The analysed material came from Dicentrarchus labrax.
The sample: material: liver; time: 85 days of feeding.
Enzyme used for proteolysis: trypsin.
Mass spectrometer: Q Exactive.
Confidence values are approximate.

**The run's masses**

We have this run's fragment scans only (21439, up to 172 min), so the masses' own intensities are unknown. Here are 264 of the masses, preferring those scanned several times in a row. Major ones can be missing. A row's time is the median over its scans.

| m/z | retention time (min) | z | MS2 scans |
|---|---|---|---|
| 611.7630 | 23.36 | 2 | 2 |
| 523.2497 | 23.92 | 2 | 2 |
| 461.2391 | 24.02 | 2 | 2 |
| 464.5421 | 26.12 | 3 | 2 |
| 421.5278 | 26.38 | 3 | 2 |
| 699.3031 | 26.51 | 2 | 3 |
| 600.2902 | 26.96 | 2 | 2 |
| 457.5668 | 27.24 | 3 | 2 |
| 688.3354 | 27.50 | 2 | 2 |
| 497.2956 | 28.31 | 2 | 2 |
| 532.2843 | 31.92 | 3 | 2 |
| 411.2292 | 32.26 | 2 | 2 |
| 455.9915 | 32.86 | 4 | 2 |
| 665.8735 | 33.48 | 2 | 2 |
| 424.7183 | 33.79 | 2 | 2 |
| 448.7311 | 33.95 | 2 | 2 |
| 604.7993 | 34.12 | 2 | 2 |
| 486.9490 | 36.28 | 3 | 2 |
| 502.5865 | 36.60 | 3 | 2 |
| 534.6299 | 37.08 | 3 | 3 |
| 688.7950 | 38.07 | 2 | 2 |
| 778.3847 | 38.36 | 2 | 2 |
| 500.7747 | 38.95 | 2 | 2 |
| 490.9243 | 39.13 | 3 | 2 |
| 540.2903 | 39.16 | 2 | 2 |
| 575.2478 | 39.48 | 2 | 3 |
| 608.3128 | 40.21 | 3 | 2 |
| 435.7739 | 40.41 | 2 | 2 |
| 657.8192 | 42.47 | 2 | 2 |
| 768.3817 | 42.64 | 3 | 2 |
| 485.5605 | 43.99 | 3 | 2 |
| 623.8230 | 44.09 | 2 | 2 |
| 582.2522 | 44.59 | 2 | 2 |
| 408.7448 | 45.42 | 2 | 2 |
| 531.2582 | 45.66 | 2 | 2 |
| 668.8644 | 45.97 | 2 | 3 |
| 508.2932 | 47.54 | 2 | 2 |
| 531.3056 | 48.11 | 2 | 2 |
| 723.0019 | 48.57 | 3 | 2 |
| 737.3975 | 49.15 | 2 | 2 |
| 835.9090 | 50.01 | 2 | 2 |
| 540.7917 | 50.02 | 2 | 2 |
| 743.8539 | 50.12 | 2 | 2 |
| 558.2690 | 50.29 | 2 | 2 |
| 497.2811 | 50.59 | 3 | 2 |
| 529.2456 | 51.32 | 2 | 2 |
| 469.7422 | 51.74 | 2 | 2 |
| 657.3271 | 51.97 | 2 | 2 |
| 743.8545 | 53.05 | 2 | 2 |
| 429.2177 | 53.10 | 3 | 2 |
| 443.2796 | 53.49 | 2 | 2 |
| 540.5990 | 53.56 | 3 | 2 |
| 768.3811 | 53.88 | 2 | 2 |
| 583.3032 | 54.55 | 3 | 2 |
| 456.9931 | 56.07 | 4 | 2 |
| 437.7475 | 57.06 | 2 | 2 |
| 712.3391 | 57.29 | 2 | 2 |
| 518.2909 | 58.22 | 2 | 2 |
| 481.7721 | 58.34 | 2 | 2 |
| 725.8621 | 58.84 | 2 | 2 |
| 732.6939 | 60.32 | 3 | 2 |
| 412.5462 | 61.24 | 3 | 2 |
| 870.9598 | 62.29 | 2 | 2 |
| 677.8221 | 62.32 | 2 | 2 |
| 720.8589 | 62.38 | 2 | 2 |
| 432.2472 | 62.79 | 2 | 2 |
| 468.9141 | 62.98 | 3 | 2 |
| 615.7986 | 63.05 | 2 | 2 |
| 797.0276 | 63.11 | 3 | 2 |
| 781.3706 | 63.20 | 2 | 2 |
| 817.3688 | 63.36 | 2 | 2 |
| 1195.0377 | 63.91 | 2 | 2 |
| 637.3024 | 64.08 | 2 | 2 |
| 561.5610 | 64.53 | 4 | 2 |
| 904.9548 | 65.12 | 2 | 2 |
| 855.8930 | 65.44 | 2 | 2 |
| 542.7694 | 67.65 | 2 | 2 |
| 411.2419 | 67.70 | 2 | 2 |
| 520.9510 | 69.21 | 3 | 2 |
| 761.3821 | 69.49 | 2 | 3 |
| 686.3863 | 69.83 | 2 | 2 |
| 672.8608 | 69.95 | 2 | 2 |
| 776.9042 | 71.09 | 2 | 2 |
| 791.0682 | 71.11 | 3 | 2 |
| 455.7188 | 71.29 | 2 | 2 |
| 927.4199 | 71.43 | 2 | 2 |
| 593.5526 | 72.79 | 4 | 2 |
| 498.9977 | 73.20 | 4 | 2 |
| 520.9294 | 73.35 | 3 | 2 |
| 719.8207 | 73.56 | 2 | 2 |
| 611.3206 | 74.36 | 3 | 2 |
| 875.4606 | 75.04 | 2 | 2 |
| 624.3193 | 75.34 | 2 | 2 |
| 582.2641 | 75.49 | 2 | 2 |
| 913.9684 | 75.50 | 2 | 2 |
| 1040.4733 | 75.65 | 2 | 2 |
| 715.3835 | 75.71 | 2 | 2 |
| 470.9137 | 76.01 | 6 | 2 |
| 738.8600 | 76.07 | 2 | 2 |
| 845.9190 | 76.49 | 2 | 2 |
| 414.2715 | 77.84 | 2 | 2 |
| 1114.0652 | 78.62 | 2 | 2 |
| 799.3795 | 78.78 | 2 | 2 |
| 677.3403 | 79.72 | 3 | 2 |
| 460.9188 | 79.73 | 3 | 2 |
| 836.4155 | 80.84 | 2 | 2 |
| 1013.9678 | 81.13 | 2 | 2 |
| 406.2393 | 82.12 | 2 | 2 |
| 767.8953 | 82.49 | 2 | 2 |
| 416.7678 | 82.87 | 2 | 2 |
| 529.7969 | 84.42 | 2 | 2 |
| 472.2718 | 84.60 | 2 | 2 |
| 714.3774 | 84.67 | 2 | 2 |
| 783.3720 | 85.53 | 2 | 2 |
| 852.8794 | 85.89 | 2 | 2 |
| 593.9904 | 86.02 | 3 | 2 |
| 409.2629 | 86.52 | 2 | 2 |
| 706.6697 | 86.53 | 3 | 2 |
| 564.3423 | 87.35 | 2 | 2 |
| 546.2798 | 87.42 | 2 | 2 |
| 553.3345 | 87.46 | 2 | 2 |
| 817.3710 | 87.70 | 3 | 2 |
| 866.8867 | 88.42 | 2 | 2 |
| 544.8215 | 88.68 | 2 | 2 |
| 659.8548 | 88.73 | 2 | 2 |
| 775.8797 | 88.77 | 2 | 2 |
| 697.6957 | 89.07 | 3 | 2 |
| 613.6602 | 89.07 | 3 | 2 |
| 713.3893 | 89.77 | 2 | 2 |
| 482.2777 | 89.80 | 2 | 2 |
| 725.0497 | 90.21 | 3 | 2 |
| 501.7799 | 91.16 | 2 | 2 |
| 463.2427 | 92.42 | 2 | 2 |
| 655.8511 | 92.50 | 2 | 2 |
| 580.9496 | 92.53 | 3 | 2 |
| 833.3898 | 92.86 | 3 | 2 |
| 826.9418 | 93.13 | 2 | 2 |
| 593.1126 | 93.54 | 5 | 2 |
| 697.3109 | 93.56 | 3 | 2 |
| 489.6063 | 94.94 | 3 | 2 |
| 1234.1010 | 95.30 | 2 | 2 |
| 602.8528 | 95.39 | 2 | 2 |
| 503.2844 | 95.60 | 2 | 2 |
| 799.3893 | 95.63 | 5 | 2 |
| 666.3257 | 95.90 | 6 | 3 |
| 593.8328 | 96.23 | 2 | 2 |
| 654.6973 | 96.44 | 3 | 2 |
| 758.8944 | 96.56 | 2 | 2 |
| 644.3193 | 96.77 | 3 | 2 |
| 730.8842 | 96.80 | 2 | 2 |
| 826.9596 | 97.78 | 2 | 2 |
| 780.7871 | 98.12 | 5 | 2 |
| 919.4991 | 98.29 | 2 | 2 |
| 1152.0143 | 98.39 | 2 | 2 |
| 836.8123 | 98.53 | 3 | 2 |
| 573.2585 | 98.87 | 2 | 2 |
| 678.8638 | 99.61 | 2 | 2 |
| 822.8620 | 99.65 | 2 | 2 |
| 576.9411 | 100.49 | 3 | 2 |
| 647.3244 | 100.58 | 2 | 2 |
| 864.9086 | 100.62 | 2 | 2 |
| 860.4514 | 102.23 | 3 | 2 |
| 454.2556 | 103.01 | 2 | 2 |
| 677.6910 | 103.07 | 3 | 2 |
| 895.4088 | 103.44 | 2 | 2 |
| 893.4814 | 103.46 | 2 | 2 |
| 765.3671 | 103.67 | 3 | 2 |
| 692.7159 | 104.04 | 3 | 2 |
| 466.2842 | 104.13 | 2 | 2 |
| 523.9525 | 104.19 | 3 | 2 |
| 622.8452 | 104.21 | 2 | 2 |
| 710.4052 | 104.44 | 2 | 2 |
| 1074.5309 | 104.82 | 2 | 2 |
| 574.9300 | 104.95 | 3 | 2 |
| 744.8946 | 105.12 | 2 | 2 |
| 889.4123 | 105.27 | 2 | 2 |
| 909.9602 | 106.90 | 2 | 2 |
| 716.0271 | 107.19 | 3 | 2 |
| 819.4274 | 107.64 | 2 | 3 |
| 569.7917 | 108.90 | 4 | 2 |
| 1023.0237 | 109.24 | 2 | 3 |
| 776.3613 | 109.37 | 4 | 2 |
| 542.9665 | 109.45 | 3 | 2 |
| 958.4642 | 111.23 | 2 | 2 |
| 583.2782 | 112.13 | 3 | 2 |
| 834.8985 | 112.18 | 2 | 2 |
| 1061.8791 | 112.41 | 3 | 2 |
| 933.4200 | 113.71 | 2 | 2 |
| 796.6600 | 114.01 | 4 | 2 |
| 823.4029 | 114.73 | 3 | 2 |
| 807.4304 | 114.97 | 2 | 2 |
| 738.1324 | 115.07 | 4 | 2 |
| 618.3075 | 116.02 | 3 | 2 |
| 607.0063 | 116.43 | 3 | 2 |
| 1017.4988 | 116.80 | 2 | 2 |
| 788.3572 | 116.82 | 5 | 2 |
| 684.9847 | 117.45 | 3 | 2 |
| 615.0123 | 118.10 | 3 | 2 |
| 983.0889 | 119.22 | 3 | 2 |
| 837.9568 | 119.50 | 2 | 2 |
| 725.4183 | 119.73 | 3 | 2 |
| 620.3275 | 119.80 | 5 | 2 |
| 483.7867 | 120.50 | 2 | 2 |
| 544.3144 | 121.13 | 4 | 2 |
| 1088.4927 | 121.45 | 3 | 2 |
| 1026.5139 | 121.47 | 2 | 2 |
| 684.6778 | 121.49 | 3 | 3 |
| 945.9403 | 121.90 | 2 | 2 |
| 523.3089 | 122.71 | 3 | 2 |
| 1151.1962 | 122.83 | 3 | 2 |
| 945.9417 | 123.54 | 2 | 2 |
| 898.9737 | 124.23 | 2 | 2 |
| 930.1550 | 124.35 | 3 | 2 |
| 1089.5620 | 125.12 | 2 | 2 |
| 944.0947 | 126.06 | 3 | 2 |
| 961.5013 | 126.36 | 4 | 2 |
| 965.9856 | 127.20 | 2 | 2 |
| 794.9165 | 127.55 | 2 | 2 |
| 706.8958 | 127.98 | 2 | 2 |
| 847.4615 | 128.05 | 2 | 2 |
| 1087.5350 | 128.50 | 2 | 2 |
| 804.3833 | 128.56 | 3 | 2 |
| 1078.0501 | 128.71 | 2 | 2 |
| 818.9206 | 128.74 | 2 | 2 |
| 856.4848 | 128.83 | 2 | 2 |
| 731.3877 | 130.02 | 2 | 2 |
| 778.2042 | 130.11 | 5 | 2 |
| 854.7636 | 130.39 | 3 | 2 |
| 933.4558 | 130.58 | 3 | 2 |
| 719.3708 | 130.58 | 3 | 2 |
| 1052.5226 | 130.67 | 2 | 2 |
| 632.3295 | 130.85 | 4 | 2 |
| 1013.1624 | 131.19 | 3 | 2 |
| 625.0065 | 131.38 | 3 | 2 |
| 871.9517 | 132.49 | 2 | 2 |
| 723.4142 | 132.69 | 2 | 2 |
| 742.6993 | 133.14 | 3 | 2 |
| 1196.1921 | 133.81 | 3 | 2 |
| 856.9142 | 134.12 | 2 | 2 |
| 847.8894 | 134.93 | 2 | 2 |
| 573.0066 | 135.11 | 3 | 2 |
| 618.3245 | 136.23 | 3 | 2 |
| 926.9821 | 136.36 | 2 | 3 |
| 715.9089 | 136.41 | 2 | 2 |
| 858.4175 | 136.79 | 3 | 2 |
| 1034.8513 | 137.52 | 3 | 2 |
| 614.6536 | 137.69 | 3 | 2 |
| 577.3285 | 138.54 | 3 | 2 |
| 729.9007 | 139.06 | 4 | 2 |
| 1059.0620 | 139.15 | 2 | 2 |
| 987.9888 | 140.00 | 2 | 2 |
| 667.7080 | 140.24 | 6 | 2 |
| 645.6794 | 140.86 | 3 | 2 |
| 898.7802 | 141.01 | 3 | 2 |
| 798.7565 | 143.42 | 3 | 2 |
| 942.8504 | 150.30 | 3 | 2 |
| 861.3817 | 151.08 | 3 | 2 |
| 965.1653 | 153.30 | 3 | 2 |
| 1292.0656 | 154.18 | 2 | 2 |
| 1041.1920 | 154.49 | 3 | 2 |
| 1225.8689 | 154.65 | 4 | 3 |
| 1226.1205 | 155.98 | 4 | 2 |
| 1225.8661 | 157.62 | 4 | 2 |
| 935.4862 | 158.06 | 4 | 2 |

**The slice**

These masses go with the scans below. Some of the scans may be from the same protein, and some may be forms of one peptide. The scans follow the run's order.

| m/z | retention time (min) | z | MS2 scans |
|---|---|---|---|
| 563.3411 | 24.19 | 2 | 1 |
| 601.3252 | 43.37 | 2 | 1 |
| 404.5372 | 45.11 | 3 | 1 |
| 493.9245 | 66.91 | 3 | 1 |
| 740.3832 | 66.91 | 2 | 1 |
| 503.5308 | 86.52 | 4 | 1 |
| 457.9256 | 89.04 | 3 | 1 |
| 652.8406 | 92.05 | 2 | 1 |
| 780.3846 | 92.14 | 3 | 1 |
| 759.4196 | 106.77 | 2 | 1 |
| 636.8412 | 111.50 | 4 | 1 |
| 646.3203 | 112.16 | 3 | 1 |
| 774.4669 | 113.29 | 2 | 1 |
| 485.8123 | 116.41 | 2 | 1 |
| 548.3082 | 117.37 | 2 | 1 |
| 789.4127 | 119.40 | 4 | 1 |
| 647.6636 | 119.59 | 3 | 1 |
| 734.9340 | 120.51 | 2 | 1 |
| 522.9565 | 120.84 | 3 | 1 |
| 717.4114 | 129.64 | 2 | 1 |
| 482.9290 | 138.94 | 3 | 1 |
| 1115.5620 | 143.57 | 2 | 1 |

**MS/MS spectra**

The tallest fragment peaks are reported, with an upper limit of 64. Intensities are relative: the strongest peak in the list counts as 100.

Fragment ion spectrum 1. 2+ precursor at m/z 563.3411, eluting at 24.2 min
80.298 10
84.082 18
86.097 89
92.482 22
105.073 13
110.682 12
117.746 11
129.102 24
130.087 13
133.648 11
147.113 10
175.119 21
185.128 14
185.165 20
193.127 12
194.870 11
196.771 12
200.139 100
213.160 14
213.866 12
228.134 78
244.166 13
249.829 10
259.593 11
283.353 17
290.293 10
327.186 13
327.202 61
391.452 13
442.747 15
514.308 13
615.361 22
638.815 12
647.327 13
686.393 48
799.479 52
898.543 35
Fragment annotation: {"147.11": "y1 +K", "244.17": "y2 +P", "514.31": "y5 +GGR", "615.36": "y6 +T", "686.39": "y7 +A", "799.48": "y8 +I", "898.54": "y9 +V", "228.13": "b2 +NI", "327.20": "b3 +V", "129.10": "y1-H2O", "130.09": "y1-NH3", "200.14": "a2", "185.13": "int(IA)", "185.17": "int(IV-CO)", "213.16": "int(IV)", "84.08": "Imm-K-NH3", "86.10": "Imm-L/I"}
Sequence: NIVIATGGRPK [near certain, 99%]
Protein: thioredoxin-disulfide reductase (NADPH) (txnrd2.2, A0A8C4ICR0)

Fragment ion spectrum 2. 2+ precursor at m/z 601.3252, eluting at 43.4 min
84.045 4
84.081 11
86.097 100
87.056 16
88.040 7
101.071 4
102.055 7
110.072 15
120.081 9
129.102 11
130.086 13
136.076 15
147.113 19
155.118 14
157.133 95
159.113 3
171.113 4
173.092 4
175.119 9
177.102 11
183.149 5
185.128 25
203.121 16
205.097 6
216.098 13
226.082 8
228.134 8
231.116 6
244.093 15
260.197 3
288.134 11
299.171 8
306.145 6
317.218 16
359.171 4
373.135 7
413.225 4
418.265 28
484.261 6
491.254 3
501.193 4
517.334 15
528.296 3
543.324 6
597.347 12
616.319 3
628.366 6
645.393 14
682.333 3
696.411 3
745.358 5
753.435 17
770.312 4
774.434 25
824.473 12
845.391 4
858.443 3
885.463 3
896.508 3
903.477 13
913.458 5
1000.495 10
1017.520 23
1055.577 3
Fragment annotation: {"147.11": "y1 +K", "260.20": "y2 +I", "317.22": "y3 +G", "418.27": "y4 +T", "517.33": "y5 +V", "645.39": "y6 +Q", "774.43": "y7 +E", "903.48": "y8 +E", "1017.52": "y9 +N", "185.13": "b2 +AL", "299.17": "b3 +N", "129.10": "y1-H2O", "130.09": "y1-NH3", "628.37": "y6-NH3", "885.46": "y8-H2O", "1000.50": "y9-NH3", "157.13": "a2", "171.11": "int(GI)", "216.10": "int(NE-CO)", "226.08": "int(NE-H2O)", "228.13": "int(LN)", "244.09": "int(NE)", "373.14": "int(NEE)", "501.19": "int(NEEQ)", "84.05": "Imm-E-H2O", "84.08": "Imm-K-NH3", "86.10": "Imm-L/I", "87.06": "Imm-N", "101.07": "Imm-Q", "102.06": "Imm-E"}
Sequence: ALNEEQVTGIK [near certain, 99%]
Protein: Eukaryotic translation initiation factor 5A (LOC127361630, A0A8P4KCQ4)

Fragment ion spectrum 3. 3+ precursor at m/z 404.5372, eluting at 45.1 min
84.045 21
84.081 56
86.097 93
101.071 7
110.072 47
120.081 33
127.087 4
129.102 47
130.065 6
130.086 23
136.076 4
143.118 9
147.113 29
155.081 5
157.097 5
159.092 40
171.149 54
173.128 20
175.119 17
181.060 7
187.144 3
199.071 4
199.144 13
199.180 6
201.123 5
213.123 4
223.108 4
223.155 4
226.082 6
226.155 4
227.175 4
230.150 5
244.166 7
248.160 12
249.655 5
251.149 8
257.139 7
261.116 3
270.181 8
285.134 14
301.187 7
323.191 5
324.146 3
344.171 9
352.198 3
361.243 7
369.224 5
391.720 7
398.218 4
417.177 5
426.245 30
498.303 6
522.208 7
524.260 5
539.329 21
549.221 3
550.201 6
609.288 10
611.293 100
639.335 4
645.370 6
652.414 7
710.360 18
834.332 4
Fragment annotation: {"147.11": "y1 +K", "248.16": "y2 +T", "361.24": "y3 +L", "498.30": "y4 +H", "249.66": "y4^2", "645.37": "y5 +F", "323.19": "y5^2", "391.72": "y6^2 +H", "129.10": "y1-H2O", "130.09": "y1-NH3", "230.15": "y2-H2O", "226.08": "b2-H2O", "549.22": "b4-H2O", "550.20": "b4-NH3", "834.33": "b6-NH3", "417.18": "b6-H2O^2", "101.07": "a1", "352.20": "int(HLT)", "398.22": "int(FHL)", "84.05": "Imm-Q-NH3", "84.08": "Imm-K-NH3", "86.10": "Imm-L/I", "110.07": "Imm-H", "120.08": "Imm-F", "159.09": "Imm-W"}
Sequence: QDWHFHLTK [near certain, 99%]
Protein: Beta-2-microglobulin (b2m, G9BBW4)

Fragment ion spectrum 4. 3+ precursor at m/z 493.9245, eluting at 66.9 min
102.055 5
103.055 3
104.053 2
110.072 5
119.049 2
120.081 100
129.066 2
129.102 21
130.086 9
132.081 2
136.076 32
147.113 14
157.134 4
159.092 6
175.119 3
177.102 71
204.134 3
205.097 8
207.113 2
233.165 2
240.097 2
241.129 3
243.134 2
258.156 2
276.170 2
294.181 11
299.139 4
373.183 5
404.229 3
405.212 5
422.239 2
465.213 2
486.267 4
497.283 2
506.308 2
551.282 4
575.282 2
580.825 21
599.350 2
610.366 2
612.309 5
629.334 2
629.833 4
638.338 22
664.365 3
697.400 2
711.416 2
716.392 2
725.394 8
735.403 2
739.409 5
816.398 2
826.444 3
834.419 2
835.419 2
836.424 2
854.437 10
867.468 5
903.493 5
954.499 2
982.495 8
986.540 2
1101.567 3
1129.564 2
Fragment annotation: {"147.11": "y1 +K", "294.18": "y2 +F", "422.24": "y3 +Q", "551.28": "y4 +E", "664.37": "y5 +L", "735.40": "y6 +A", "903.49": "y8 +PA", "580.83": "y10^2 +TR", "638.34": "y11^2 +D", "205.10": "b2 +GF", "373.18": "b7^2", "816.40": "b8 +A", "129.10": "y1-H2O", "130.09": "y1-NH3", "276.17": "y2-H2O", "404.23": "y3-H2O", "405.21": "y3-NH3", "629.33": "y11-H2O^2", "177.10": "a2", "243.13": "int(LE)", "258.16": "int(TR)", "102.06": "Imm-E", "120.08": "Imm-F"}
Sequence: GFDTRPAALEQFK [near certain, 99%]
Protein: NAD(P) transhydrogenase, mitochondrial (A0A8C4EZ45)

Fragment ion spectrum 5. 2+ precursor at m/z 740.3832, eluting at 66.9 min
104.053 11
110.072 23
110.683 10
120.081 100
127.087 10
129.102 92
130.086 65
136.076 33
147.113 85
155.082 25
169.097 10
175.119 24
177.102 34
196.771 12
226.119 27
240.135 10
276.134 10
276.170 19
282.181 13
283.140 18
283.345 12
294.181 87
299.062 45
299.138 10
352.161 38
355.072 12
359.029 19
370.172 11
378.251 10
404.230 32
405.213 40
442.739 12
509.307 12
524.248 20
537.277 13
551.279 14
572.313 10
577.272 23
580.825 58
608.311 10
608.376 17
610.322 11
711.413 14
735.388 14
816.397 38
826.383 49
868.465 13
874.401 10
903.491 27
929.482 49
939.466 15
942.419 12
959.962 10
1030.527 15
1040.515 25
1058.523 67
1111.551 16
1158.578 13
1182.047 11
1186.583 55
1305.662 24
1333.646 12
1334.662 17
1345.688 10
Same neutral mass as scan 4, in a different charge state and at about the same time. Recurring here: that scan's b8, y1, y2, y4, y8 and y10^2.
Fragment annotation: {"147.11": "y1 +K", "294.18": "y2 +F", "551.28": "y4 +EQ", "903.49": "y8", "580.83": "y10^2 +TR", "577.27": "b5", "816.40": "b8 +PAA", "929.48": "b9 +L", "1058.52": "b10 +E", "1186.58": "b11 +Q", "1333.65": "b12 +F", "129.10": "y1-H2O", "130.09": "y1-NH3", "276.17": "y2-H2O", "404.23": "y3-H2O", "405.21": "y3-NH3", "572.31": "y10-NH3^2", "1040.52": "b10-H2O", "177.10": "a2", "1030.53": "a10", "1305.66": "a12", "169.10": "int(PA)", "240.14": "int(PAA)", "276.13": "int(QF)", "610.32": "int(PAALEQ)", "120.08": "Imm-F"}
Sequence: GFDTRPAALEQFK [near certain, 99%]
Protein: NAD(P) transhydrogenase, mitochondrial (A0A8C4EZ45)

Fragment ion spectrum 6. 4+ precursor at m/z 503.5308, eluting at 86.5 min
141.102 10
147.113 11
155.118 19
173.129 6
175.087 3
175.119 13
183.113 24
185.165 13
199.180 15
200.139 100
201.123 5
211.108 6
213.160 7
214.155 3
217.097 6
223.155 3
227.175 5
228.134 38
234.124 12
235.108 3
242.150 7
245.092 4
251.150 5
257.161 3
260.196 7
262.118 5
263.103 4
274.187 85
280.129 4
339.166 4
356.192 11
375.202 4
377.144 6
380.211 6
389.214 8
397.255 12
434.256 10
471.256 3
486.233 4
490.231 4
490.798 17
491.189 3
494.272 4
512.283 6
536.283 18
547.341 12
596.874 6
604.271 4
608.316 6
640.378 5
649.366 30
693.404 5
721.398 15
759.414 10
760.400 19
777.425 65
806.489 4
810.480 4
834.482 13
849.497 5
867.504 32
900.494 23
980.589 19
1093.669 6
Fragment annotation: {"147.11": "y1 +K", "260.20": "y2 +I", "397.26": "y3 +H", "512.28": "y4 +D", "640.38": "y5 +K", "810.48": "y7 +GL", "867.50": "y8 +G", "434.26": "y8^2", "980.59": "y9 +L", "490.80": "y9^2", "1093.67": "y10 +I", "547.34": "y10^2", "596.87": "y11^2 +V", "228.13": "b2 +IN", "375.20": "b3 +F", "490.23": "b4 +D", "604.27": "b5 +N", "494.27": "y4-H2O", "849.50": "y8-H2O", "211.11": "b2-NH3", "200.14": "a2", "377.14": "int(NFD)", "491.19": "int(NFDN)"}
Sequence: INFDNNTVILGGLKDHIK [near certain, 99%]
Protein: glutamine--fructose-6-phosphate transaminase (isomerizing) (A0A8P4K3S6)
Probably mixed in: NIQLFDVR, 2+, precursor 502.78. Ions: y1 175.12, y2 274.19, b3 356.19, y3 389.21, y4 536.28, y5 649.37, y6 777.43

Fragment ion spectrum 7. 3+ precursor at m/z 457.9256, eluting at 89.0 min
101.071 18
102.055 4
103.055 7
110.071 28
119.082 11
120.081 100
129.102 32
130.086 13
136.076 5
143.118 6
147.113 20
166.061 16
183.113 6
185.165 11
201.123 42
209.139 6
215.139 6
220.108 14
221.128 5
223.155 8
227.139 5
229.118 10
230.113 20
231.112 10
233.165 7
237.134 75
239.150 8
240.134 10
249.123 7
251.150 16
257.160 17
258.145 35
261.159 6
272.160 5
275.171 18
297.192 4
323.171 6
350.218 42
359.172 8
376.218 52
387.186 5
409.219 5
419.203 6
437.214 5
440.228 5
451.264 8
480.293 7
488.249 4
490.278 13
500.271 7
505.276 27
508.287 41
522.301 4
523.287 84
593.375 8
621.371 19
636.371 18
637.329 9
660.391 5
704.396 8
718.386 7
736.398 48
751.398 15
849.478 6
Fragment annotation: {"147.11": "y1 +K", "275.17": "y2 +Q", "376.22": "y3 +T", "523.29": "y4 +F", "636.37": "y5 +I", "751.40": "y6 +D", "237.13": "b2 +VH", "350.22": "b3 +L", "451.26": "b4 +T", "508.29": "b5 +G", "621.37": "b6 +L", "736.40": "b7 +D", "849.48": "b8 +I", "129.10": "y1-H2O", "130.09": "y1-NH3", "257.16": "y2-H2O", "258.15": "y2-NH3", "505.28": "y4-H2O", "490.28": "b5-H2O", "718.39": "b7-H2O", "209.14": "a2", "480.29": "a5", "593.38": "a6", "201.12": "int(LD-CO)", "215.14": "int(LT)", "221.13": "int(FT-CO)", "223.16": "int(HL-CO)", "229.12": "int(LD)", "230.11": "int(TQ)", "231.11": "int(FT-H2O)", "233.17": "int(IF-CO)", "249.12": "int(FT)", "251.15": "int(HL)", "261.16": "int(IF)", "272.16": "int(LTG)", "387.19": "int(TGLD)", "409.22": "int(HLTG)", "101.07": "Imm-Q", "110.07": "Imm-H", "120.08": "Imm-F"}
Sequence: VHLTGLDIFTQK [near certain, 99%]
Protein: Eukaryotic translation initiation factor 5A (LOC127361630, A0A8P4KCQ4)

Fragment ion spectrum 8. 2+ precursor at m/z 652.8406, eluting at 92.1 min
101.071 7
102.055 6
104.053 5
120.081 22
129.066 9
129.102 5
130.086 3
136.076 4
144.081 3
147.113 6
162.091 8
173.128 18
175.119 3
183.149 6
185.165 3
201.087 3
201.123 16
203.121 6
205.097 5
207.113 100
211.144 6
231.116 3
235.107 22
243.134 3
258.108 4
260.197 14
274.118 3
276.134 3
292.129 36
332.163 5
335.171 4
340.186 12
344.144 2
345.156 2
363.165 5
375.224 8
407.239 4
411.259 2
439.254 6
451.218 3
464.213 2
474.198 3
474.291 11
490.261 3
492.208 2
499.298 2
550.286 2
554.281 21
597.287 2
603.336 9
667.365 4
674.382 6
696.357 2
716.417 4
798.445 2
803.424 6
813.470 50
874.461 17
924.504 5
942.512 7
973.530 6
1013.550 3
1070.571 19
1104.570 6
Fragment annotation: {"147.11": "y1 +K", "260.20": "y2 +L", "375.22": "y3 +D", "474.29": "y4 +V", "603.34": "y5 +E", "716.42": "y6 +L", "813.47": "y7 +P", "407.24": "y7^2", "942.51": "y8 +E", "1013.55": "y9 +A", "1070.57": "y10 +G", "235.11": "b2 +SF", "292.13": "b3 +G", "363.17": "b4 +A", "492.21": "b5 +E", "129.10": "y1-H2O", "130.09": "y1-NH3", "924.50": "y8-H2O", "274.12": "b3-H2O", "345.16": "b4-H2O", "474.20": "b5-H2O", "207.11": "a2", "335.17": "a4", "464.21": "a5", "101.07": "int(GA-CO)", "129.07": "int(GA)", "183.15": "int(PL-CO)", "201.09": "int(AE)", "205.10": "int(FG)", "211.14": "int(PL)", "243.13": "int(LE)", "258.11": "int(GAE)", "276.13": "int(FGA)", "340.19": "int(EPL)", "344.14": "int(EVD)", "439.25": "int(PLEV)", "554.28": "int(PLEVD)", "667.37": "int(PLEVDL)", "102.06": "Imm-E", "120.08": "Imm-F"}
Sequence: SFGAEPLEVDLK [near certain, 99%]
Protein: NAD(P) transhydrogenase, mitochondrial (A0A8C4EZ45)

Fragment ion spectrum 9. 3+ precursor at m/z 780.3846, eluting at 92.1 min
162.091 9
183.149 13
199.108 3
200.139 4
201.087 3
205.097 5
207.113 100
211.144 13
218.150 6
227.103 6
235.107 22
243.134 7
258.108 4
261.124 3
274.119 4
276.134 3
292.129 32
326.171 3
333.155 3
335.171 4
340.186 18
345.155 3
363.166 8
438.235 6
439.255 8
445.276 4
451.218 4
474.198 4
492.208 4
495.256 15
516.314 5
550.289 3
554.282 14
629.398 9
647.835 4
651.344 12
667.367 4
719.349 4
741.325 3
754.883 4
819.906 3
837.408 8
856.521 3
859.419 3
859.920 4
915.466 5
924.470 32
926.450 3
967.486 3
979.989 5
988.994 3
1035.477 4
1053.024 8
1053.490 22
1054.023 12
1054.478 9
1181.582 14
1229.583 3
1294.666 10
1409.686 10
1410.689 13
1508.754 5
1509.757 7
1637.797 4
Relative to scan 8, this peptide measures about 1034.47 Da heavier. Shared peaks include that scan's b2, b3, b4 and b5. Shifted by that mass: that scan's y1 to 1181.58 (y12 here), y2 to 1294.67 (y13 here), y3 to 1409.69 (y14 here), y4 to 1508.75 (y15 here), y5 to 1637.80 (y16 here).
Fragment annotation: {"218.15": "y2 +AK", "438.24": "y4 +GY", "495.26": "y5 +G", "651.34": "y7 +GV", "837.41": "y9 +GE", "1053.49": "y11 +ES", "1181.58": "y12 +K", "1294.67": "y13 +L", "647.84": "y13^2", "1409.69": "y14 +D", "1508.75": "y15 +V", "754.88": "y15^2", "1637.80": "y16 +E", "924.47": "y18^2 +PL", "988.99": "y19^2 +E", "1053.02": "y21^2 +GA", "235.11": "b2 +SF", "292.13": "b3 +G", "363.17": "b4 +A", "492.21": "b5 +E", "200.14": "y2-H2O", "1035.48": "y11-H2O", "915.47": "y18-H2O^2", "274.12": "b3-H2O", "345.16": "b4-H2O", "474.20": "b5-H2O", "207.11": "a2", "335.17": "a4", "183.15": "int(PL-CO)", "199.11": "int(EP-CO)", "201.09": "int(AE)", "205.10": "int(FG)", "211.14": "int(PL)", "227.10": "int(EP)", "243.13": "int(LE)", "258.11": "int(GAE)", "276.13": "int(FGA)", "340.19": "int(EPL)", "439.26": "int(PLEV)", "554.28": "int(PLEVD)", "667.37": "int(PLEVDL)", "1410.69": "y14 isotope", "1509.76": "y15 isotope"}
Sequence: SFGAEPLEVDLKESGEGVGGYAK [near certain, 99%]
Protein: NAD(P) transhydrogenase, mitochondrial (A0A8C4EZ45)

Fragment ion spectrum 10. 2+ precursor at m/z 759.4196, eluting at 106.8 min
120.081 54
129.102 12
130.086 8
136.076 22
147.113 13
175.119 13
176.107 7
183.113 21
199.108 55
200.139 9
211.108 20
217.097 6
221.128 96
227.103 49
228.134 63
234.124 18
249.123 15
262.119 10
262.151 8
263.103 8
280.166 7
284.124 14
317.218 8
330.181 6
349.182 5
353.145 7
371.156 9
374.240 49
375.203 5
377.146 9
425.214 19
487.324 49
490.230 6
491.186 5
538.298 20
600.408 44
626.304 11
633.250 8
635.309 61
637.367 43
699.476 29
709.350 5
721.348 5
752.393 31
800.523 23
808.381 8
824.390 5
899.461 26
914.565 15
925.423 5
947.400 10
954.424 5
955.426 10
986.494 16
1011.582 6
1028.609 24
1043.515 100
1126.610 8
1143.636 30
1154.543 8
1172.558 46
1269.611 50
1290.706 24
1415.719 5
Against scan 6, this peptide measures about 493.27 Da lighter. Shared peaks include that scan's b2, b3, b4 and y1. Moved by the same mass: scan 6's y7 to 317.22 (y3 here), y8 to 374.24 (y4 here), y9 to 487.32 (y5 here), y10 to 600.41 (y6 here).
Fragment annotation: {"147.11": "y1 +K", "317.22": "y3 +GL", "374.24": "y4 +G", "487.32": "y5 +L", "600.41": "y6 +I", "699.48": "y7 +V", "800.52": "y8 +T", "914.57": "y9 +N", "1028.61": "y10 +N", "1143.64": "y11 +D", "1290.71": "y12 +F", "228.13": "b2 +IN", "375.20": "b3 +F", "490.23": "b4 +D", "129.10": "y1-H2O", "130.09": "y1-NH3", "1011.58": "y10-NH3", "211.11": "b2-NH3", "200.14": "a2", "377.15": "int(NFD)", "491.19": "int(NFDN)", "120.08": "Imm-F"}
Sequence: INFDNNTVILGGLK [near certain, 99%]
Protein: glutamine--fructose-6-phosphate transaminase (isomerizing) (A0A8P4K3S6)

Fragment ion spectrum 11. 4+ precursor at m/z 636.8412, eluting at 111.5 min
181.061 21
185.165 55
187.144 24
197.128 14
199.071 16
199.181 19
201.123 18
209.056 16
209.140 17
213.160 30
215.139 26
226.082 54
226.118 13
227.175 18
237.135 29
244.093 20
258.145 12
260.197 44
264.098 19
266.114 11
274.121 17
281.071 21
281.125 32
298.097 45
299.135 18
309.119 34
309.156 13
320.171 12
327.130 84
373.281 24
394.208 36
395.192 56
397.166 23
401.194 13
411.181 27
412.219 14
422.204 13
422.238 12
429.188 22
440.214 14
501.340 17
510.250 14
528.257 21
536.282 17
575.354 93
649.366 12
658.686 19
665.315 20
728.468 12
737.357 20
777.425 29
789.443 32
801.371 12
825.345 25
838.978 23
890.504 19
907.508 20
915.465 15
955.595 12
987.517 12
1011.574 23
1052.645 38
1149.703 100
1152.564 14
Fragment annotation: {"260.20": "y2 +LK", "373.28": "y3 +L", "187.14": "y3^2", "501.34": "y4 +Q", "728.47": "y6 +NI", "955.60": "y8 +NI", "1052.65": "y9 +P", "1149.70": "y10 +P", "575.35": "y10^2", "789.44": "y14^2", "838.98": "y15^2 +V", "907.51": "y16^2 +H", "987.52": "y17^2 +C[+57.0215]", "658.69": "y17^3", "244.09": "b2 +EN", "226.08": "b2-H2O", "327.13": "b3-H2O", "440.21": "b4-H2O", "309.16": "int(PPN)", "397.17": "int(C[+57.0215]HV)", "411.18": "int(IC[+57.0215]H)", "422.24": "int(PPNI)", "429.19": "int(SGFH)", "510.25": "int(IC[+57.0215]HV)", "536.28": "int(PPNIN)", "649.37": "int(PPNINI)"}
Sequence: ENTLIC[+57.0215]HVSGFHPPNINIQLLK [near certain, 99%]
Protein: Beta-2-microglobulin (b2m, G9BBW4)

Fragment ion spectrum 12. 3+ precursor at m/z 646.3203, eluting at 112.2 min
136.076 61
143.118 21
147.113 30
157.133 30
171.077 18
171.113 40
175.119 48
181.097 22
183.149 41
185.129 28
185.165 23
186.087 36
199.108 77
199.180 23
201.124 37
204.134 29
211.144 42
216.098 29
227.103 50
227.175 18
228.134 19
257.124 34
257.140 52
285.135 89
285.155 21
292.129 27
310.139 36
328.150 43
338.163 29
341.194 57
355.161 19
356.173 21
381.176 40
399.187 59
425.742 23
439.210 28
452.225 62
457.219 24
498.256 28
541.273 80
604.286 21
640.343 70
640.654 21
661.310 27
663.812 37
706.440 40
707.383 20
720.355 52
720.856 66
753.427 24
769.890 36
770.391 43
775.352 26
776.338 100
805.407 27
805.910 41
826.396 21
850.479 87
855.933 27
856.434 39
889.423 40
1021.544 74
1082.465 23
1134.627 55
Fragment annotation: no ion series assigned
Sequence: not identified
Several fragments fit a peptide of similar m/z: HFATFGNLSTNAAILGNPLVAEHGK, 4+, precursor 645.59. Ions: y1 147.11, y2 204.13, b2 285.14, y3 341.19, b3 356.17, b4 457.22, y5 541.27, b5 604.29, y6 640.34, b6 661.31, y7 753.43, b7 775.35, y8 850.48, y10 1021.54, y11 1134.63

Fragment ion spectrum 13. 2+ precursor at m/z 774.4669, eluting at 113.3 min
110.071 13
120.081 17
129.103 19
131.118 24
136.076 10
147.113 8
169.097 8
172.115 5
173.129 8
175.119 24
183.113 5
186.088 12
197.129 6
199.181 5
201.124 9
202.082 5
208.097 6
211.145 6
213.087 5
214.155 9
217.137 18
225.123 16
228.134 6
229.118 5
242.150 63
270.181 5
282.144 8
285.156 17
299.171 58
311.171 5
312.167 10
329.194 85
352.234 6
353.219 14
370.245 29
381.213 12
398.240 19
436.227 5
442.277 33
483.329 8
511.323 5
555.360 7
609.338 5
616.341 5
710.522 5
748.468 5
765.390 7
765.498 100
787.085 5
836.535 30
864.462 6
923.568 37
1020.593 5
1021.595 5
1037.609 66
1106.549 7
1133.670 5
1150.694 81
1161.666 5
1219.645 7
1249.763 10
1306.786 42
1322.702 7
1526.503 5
Fragment annotation: {"175.12": "y1 +R", "329.19": "y3 +PG", "442.28": "y4 +L", "555.36": "y5 +L", "765.50": "y7 +PL", "836.54": "y8 +A", "923.57": "y9 +S", "1037.61": "y10 +N", "1150.69": "y11 +L", "1249.76": "y12 +V", "1306.79": "y13 +G", "242.15": "b2 +LQ", "299.17": "b3 +G", "398.24": "b4 +V", "511.32": "b5 +L", "312.17": "y3-NH3", "748.47": "y7-NH3", "1020.59": "y10-NH3", "1133.67": "y11-NH3", "225.12": "b2-NH3", "282.14": "b3-NH3", "381.21": "b4-NH3", "214.16": "a2", "370.25": "a4", "483.33": "a5", "169.10": "int(AP)", "186.09": "int(QG)", "202.08": "int(NS)", "211.15": "int(PL)", "228.13": "int(LN)", "270.18": "int(GVL)", "285.16": "int(QGV)", "1021.60": "y10-NH3 isotope"}
Sequence: LQGVLNSAPLLLPGR [near certain, 99%]
Protein: NAD(P) transhydrogenase, mitochondrial (A0A8C4EZ45)

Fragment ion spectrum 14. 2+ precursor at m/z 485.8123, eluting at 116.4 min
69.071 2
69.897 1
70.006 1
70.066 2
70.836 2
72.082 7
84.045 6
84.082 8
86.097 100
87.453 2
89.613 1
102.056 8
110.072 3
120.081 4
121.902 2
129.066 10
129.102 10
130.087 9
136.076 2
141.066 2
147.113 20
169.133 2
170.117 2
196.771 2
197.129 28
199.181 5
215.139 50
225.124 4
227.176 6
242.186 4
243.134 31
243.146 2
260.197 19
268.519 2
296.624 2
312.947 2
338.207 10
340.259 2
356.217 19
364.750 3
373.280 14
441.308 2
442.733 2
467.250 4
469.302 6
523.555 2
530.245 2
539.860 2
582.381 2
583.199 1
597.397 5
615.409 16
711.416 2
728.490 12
Fragment annotation: {"147.11": "y1 +K", "260.20": "y2 +L", "373.28": "y3 +L", "615.41": "y5 +EI", "728.49": "y6 +L", "364.75": "y6^2", "243.13": "b2 +EI", "356.22": "b3 +L", "129.10": "y1-H2O", "130.09": "y1-NH3", "242.19": "y2-H2O", "597.40": "y5-H2O", "225.12": "b2-H2O", "338.21": "b3-H2O", "467.25": "b4-H2O", "102.06": "a1", "215.14": "a2", "199.18": "int(IL-CO)", "227.18": "int(IL)", "340.26": "int(ILL)", "469.30": "int(ILEI)", "84.05": "Imm-E-H2O", "84.08": "Imm-K-NH3", "86.10": "Imm-L/I"}
Sequence: EILEILLK [near certain, 99%]
Protein: glutamine--fructose-6-phosphate transaminase (isomerizing) (A0A8P4K3S6)

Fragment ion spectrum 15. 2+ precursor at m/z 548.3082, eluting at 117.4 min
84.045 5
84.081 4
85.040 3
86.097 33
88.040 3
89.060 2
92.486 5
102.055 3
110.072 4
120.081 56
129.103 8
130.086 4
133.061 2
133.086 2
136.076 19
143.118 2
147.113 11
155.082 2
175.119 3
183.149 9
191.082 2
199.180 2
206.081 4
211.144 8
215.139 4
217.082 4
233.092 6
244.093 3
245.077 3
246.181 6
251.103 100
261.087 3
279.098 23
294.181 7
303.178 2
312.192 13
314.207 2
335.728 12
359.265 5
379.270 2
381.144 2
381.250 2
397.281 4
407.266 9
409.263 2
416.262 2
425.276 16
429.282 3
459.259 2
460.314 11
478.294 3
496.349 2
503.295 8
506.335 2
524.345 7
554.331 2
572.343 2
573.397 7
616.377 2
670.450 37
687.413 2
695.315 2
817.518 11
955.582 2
Fragment annotation: {"147.11": "y1 +K", "246.18": "y2 +V", "359.27": "y3 +L", "460.31": "y4 +T", "573.40": "y5 +I", "670.45": "y6 +P", "335.73": "y6^2", "817.52": "y7 +F", "409.26": "y7^2", "279.10": "b2 +DY", "129.10": "y1-H2O", "130.09": "y1-NH3", "261.09": "b2-H2O", "88.04": "a1", "251.10": "a2", "183.15": "int(PI-CO)", "211.14": "int(PI)", "215.14": "int(IT)", "294.18": "int(PIT-H2O)", "312.19": "int(PIT)", "314.21": "int(TLV)", "425.28": "int(PITL)", "459.26": "int(FPIT)", "524.35": "int(PITLV)", "84.08": "Imm-K-NH3", "86.10": "Imm-L/I", "120.08": "Imm-F", "136.08": "Imm-Y"}
Sequence: DYFPITLVK [near certain, 99%]
Protein: Acyltransferase (mogat3a, A0A8P4KJZ7)

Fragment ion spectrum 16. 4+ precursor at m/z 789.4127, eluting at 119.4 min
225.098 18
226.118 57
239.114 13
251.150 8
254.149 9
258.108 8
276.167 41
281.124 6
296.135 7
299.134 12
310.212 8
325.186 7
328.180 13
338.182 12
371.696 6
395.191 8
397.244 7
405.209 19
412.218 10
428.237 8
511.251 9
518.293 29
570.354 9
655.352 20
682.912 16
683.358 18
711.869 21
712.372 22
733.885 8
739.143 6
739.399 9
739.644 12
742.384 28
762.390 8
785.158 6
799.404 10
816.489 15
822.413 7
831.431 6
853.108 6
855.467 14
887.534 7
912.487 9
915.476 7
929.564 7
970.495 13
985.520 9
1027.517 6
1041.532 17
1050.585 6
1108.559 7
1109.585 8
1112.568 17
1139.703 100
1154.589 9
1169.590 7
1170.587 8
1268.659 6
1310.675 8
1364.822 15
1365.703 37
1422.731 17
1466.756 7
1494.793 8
Fragment annotation: no ion series assigned
Sequence: unassigned

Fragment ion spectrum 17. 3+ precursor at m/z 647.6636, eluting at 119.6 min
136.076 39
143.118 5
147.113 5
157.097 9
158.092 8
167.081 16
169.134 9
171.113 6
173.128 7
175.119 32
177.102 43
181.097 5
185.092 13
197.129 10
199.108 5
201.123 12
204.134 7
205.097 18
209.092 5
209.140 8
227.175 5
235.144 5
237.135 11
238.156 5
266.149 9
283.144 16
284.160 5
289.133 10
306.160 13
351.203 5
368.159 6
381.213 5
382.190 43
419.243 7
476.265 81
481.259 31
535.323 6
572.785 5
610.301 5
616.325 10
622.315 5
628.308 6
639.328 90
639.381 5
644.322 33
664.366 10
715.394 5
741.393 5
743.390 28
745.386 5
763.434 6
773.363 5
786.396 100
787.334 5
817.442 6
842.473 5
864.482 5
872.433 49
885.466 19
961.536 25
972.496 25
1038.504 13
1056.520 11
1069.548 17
Fragment annotation: {"175.12": "y1 +R", "306.16": "y2 +M", "419.24": "y3 +I", "476.27": "y4 +G", "639.33": "y5 +Y", "786.40": "y6 +F", "885.47": "y7 +V", "972.50": "y8 +S", "1069.55": "y9 +P", "382.19": "b3 +LMH", "481.26": "b4 +V", "644.32": "b5 +Y", "743.39": "b6 +V", "872.43": "b7 +E", "1056.52": "b9 +PS", "158.09": "y1-NH3", "289.13": "y2-NH3", "1038.50": "b9-H2O", "616.33": "a5", "715.39": "a6", "143.12": "int(GI-CO)", "157.10": "int(PS-CO)", "167.08": "int(PS-H2O)", "171.11": "int(GI)", "185.09": "int(PS)", "209.14": "int(HV-CO)", "237.14": "int(HV)", "266.15": "int(PSV-H2O)", "284.16": "int(PSV)", "368.16": "int(FYG)", "136.08": "Imm-Y"}
Sequence: LMHVYVEPSVFYGIMR [near certain, 99%]
Protein: Indoleamine 2,3-dioxygenase 1 (ido1, A0A8C4HA77)

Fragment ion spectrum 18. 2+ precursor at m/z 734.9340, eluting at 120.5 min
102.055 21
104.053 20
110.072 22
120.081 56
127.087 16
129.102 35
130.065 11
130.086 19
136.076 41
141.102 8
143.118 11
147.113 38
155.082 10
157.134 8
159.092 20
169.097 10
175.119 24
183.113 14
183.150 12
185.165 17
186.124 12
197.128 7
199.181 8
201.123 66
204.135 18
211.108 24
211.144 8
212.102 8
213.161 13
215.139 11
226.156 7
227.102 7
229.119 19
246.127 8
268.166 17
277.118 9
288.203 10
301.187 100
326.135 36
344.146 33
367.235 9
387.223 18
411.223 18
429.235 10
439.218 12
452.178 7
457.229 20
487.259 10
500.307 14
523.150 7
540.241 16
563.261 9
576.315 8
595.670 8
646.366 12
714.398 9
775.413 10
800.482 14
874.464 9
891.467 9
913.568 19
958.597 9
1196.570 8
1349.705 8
Fragment annotation: {"147.11": "y1 +K", "204.14": "y2 +G", "301.19": "y3 +P", "800.48": "y8", "913.57": "y9 +I", "229.12": "b2 +EV", "344.15": "b3 +D", "457.23": "b4 +I", "129.10": "y1-H2O", "130.09": "y1-NH3", "186.12": "y2-H2O", "211.11": "b2-H2O", "326.14": "b3-H2O", "439.22": "b4-H2O", "102.06": "a1", "201.12": "a2", "429.24": "a4", "268.17": "int(IPG)", "387.22": "int(ITTA)"}
Sequence: EVDIVITTALIPGK [near certain, 99%]
Protein: NAD(P) transhydrogenase, mitochondrial (A0A8C4EZ45)

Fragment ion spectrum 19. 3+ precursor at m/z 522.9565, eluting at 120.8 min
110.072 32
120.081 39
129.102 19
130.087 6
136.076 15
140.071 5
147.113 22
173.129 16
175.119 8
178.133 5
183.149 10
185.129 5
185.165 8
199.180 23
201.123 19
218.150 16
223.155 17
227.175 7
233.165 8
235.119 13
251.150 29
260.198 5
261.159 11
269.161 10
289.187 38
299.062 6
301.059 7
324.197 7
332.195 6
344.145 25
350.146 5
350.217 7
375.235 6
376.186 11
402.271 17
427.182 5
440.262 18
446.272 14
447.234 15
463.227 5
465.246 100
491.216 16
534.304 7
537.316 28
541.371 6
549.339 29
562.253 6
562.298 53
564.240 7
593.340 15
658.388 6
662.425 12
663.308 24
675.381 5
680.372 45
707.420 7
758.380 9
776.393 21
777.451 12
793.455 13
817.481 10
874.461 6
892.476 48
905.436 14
Fragment annotation: {"147.11": "y1 +K", "218.15": "y2 +A", "289.19": "y3 +A", "402.27": "y4 +I", "549.34": "y5 +F", "662.43": "y6 +L", "777.45": "y7 +D", "892.48": "y8 +D", "251.15": "b2 +HL", "350.22": "b3 +V", "465.25": "b4 +D", "562.30": "b5 +P", "675.38": "b6 +I", "905.44": "b8 +DD", "129.10": "y1-H2O", "130.09": "y1-NH3", "201.12": "y2-NH3", "874.46": "y8-H2O", "447.23": "b4-H2O", "223.16": "a2", "534.30": "a5", "185.13": "int(IA)", "233.17": "int(LF-CO)", "261.16": "int(LF)", "332.20": "int(FIA)", "344.15": "int(IDD)", "376.19": "int(DLF)", "491.22": "int(DDLF)", "110.07": "Imm-H", "120.08": "Imm-F"}
Sequence: HLVDPIDDLFIAAK [near certain, 99%]
Protein: D-glutamate cyclase (dglucy, A0A8C4GHY8)

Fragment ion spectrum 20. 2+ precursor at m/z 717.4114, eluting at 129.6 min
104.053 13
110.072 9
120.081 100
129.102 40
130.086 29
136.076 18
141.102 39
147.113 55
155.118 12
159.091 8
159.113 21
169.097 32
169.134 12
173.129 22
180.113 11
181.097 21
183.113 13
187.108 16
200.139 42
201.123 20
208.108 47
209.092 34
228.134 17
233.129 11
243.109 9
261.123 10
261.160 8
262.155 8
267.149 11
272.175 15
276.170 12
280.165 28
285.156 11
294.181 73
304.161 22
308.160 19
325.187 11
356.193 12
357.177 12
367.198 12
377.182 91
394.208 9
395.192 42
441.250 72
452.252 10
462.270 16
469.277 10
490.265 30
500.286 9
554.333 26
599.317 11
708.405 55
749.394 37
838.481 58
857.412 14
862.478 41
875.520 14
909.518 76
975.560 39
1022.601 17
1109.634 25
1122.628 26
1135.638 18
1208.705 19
Fragment annotation: {"147.11": "y1 +K", "294.18": "y2 +F", "441.25": "y3 +F", "554.33": "y4 +L", "838.48": "y7 +GNL", "909.52": "y8 +A", "1022.60": "y9 +L", "1109.63": "y10 +S", "1208.71": "y11 +V", "325.19": "b3 +QPV", "129.10": "y1-H2O", "130.09": "y1-NH3", "276.17": "y2-H2O", "208.11": "b2-H2O", "209.09": "b2-NH3", "308.16": "b3-NH3", "394.21": "b4-H2O", "395.19": "b4-NH3", "749.39": "b8-H2O", "862.48": "b9-H2O", "975.56": "b10-H2O", "1122.63": "b11-H2O", "708.41": "precursor-H2O^2", "159.11": "int(VS-CO)", "169.10": "int(VS-H2O)", "173.13": "int(SL-CO)", "183.11": "int(SL-H2O)", "187.11": "int(VS)", "200.14": "int(NL-CO)", "201.12": "int(SL)", "228.13": "int(NL)", "243.11": "int(AGN)", "261.16": "int(LF)", "285.16": "int(GNL)", "356.19": "int(LAGN)", "120.08": "Imm-F"}
Sequence: QPVSLAGNLLFFK [near certain, 99%]
Protein: D-3-phosphoglycerate dehydrogenase (A0A8C4IME7)

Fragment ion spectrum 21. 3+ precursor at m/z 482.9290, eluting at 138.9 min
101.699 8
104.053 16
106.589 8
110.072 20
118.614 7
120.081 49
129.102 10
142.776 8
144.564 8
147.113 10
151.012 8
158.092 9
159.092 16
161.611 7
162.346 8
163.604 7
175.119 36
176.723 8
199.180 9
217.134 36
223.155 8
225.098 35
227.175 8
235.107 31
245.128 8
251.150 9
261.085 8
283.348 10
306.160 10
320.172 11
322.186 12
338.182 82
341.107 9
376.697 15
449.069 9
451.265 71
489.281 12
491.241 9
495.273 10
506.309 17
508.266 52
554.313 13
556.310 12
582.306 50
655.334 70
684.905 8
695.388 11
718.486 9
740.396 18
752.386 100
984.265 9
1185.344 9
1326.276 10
Fragment annotation: {"175.12": "y1 +R", "322.19": "y2 +F", "508.27": "y3 +W", "655.33": "y4 +F", "752.39": "y5 +P", "376.70": "y5^2", "225.10": "b2 +SH", "338.18": "b3 +L", "451.27": "b4 +L", "582.31": "b5 +M", "695.39": "b6 +L", "158.09": "y1-NH3", "491.24": "y3-NH3", "320.17": "b3-H2O", "217.13": "b4-H2O^2", "554.31": "a5", "199.18": "int(LL-CO)", "223.16": "int(HL-CO)", "227.18": "int(LL)", "245.13": "int(PF)", "251.15": "int(HL)", "495.27": "int(HLLM)", "104.05": "Imm-M", "110.07": "Imm-H", "120.08": "Imm-F", "159.09": "Imm-W"}
Sequence: SHLLMLPFWFR [near certain, 99%]
Protein: Acyltransferase (mogat3a, A0A8P4KJZ7)

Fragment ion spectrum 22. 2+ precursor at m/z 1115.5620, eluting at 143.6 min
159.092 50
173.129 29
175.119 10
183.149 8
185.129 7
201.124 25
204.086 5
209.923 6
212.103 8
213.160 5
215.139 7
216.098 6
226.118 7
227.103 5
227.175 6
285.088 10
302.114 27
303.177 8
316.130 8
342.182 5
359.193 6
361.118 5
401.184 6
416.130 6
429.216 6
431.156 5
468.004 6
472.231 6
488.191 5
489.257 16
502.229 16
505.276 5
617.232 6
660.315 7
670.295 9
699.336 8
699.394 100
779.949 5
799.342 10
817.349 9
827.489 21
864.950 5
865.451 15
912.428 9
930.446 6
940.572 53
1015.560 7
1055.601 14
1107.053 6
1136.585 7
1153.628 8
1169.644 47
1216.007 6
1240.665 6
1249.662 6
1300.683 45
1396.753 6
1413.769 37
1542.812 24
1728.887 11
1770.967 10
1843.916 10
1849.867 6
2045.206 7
Fragment annotation: no ion series assigned
Sequence: not identified

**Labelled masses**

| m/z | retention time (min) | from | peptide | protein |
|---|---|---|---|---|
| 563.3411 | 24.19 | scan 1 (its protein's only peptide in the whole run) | NIVIATGGRPK | txnrd2.2 (rests on one peptide) |
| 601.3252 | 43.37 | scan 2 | ALNEEQVTGIK | Eukaryotic translation initiation factor 5A (A0A8P4KCQ4) |
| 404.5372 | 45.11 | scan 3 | QDWHFHLTK | b2m |
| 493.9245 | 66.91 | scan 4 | GFDTRPAALEQFK | NAD(P) transhydrogenase, mitochondrial (A0A8C4EZ45) |
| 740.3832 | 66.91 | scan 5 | GFDTRPAALEQFK | NAD(P) transhydrogenase, mitochondrial (A0A8C4EZ45) |
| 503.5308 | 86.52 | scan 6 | INFDNNTVILGGLKDHIK | glutamine--fructose-6-phosphate transaminase (isomerizing) (A0A8P4K3S6) |
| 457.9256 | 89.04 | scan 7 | VHLTGLDIFTQK | Eukaryotic translation initiation factor 5A (A0A8P4KCQ4) |
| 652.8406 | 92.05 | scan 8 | SFGAEPLEVDLK | NAD(P) transhydrogenase, mitochondrial (A0A8C4EZ45) |
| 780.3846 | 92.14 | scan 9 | SFGAEPLEVDLKESGEGVGGYAK | NAD(P) transhydrogenase, mitochondrial (A0A8C4EZ45) |
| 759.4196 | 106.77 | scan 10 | INFDNNTVILGGLK | glutamine--fructose-6-phosphate transaminase (isomerizing) (A0A8P4K3S6) |
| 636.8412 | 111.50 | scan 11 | ENTLIC[+57.0215]HVSGFHPPNINIQLLK | b2m |
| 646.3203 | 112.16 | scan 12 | unknown | - |
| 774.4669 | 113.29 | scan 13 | LQGVLNSAPLLLPGR | NAD(P) transhydrogenase, mitochondrial (A0A8C4EZ45) |
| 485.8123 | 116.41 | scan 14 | EILEILLK | glutamine--fructose-6-phosphate transaminase (isomerizing) (A0A8P4K3S6) |
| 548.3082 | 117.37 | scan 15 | DYFPITLVK | mogat3a |
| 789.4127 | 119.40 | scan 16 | unknown | - |
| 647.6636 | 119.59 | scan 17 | LMHVYVEPSVFYGIMR | ido1 |
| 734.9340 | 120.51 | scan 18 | EVDIVITTALIPGK | NAD(P) transhydrogenase, mitochondrial (A0A8C4EZ45) |
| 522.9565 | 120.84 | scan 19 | HLVDPIDDLFIAAK | dglucy |
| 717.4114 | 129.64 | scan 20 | QPVSLAGNLLFFK | D-3-phosphoglycerate dehydrogenase (A0A8C4IME7) |
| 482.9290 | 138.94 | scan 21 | SHLLMLPFWFR | mogat3a |
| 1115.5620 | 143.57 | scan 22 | unknown | - |

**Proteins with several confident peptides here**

- Scans 2 and 7: 2 peptides of Eukaryotic translation initiation factor 5A (LOC127361630, A0A8P4KCQ4). These scans cover residues 55-66 and 139-149 of its 152 residues.
- Scans 3 and 11: 2 peptides of Beta-2-microglobulin (b2m, G9BBW4). These scans cover residues 39-60 and 77-85 of its 116 residues.
- Scans 4, 5, 8, 9, 13 and 18: 5 peptides of NAD(P) transhydrogenase, mitochondrial (A0A8C4EZ45). These scans cover residues 256-291, 311-324 and 763-777 of its 1085 residues.
- Scans 6, 10 and 14: 3 peptides of glutamine--fructose-6-phosphate transaminase (isomerizing) (A0A8P4K3S6). These scans cover residues 18-25 and 368-385 of its 705 residues.
- Scans 15 and 21: 2 peptides of Acyltransferase (mogat3a, A0A8P4KJZ7). These scans cover residues 86-94 and 138-148 of its 335 residues.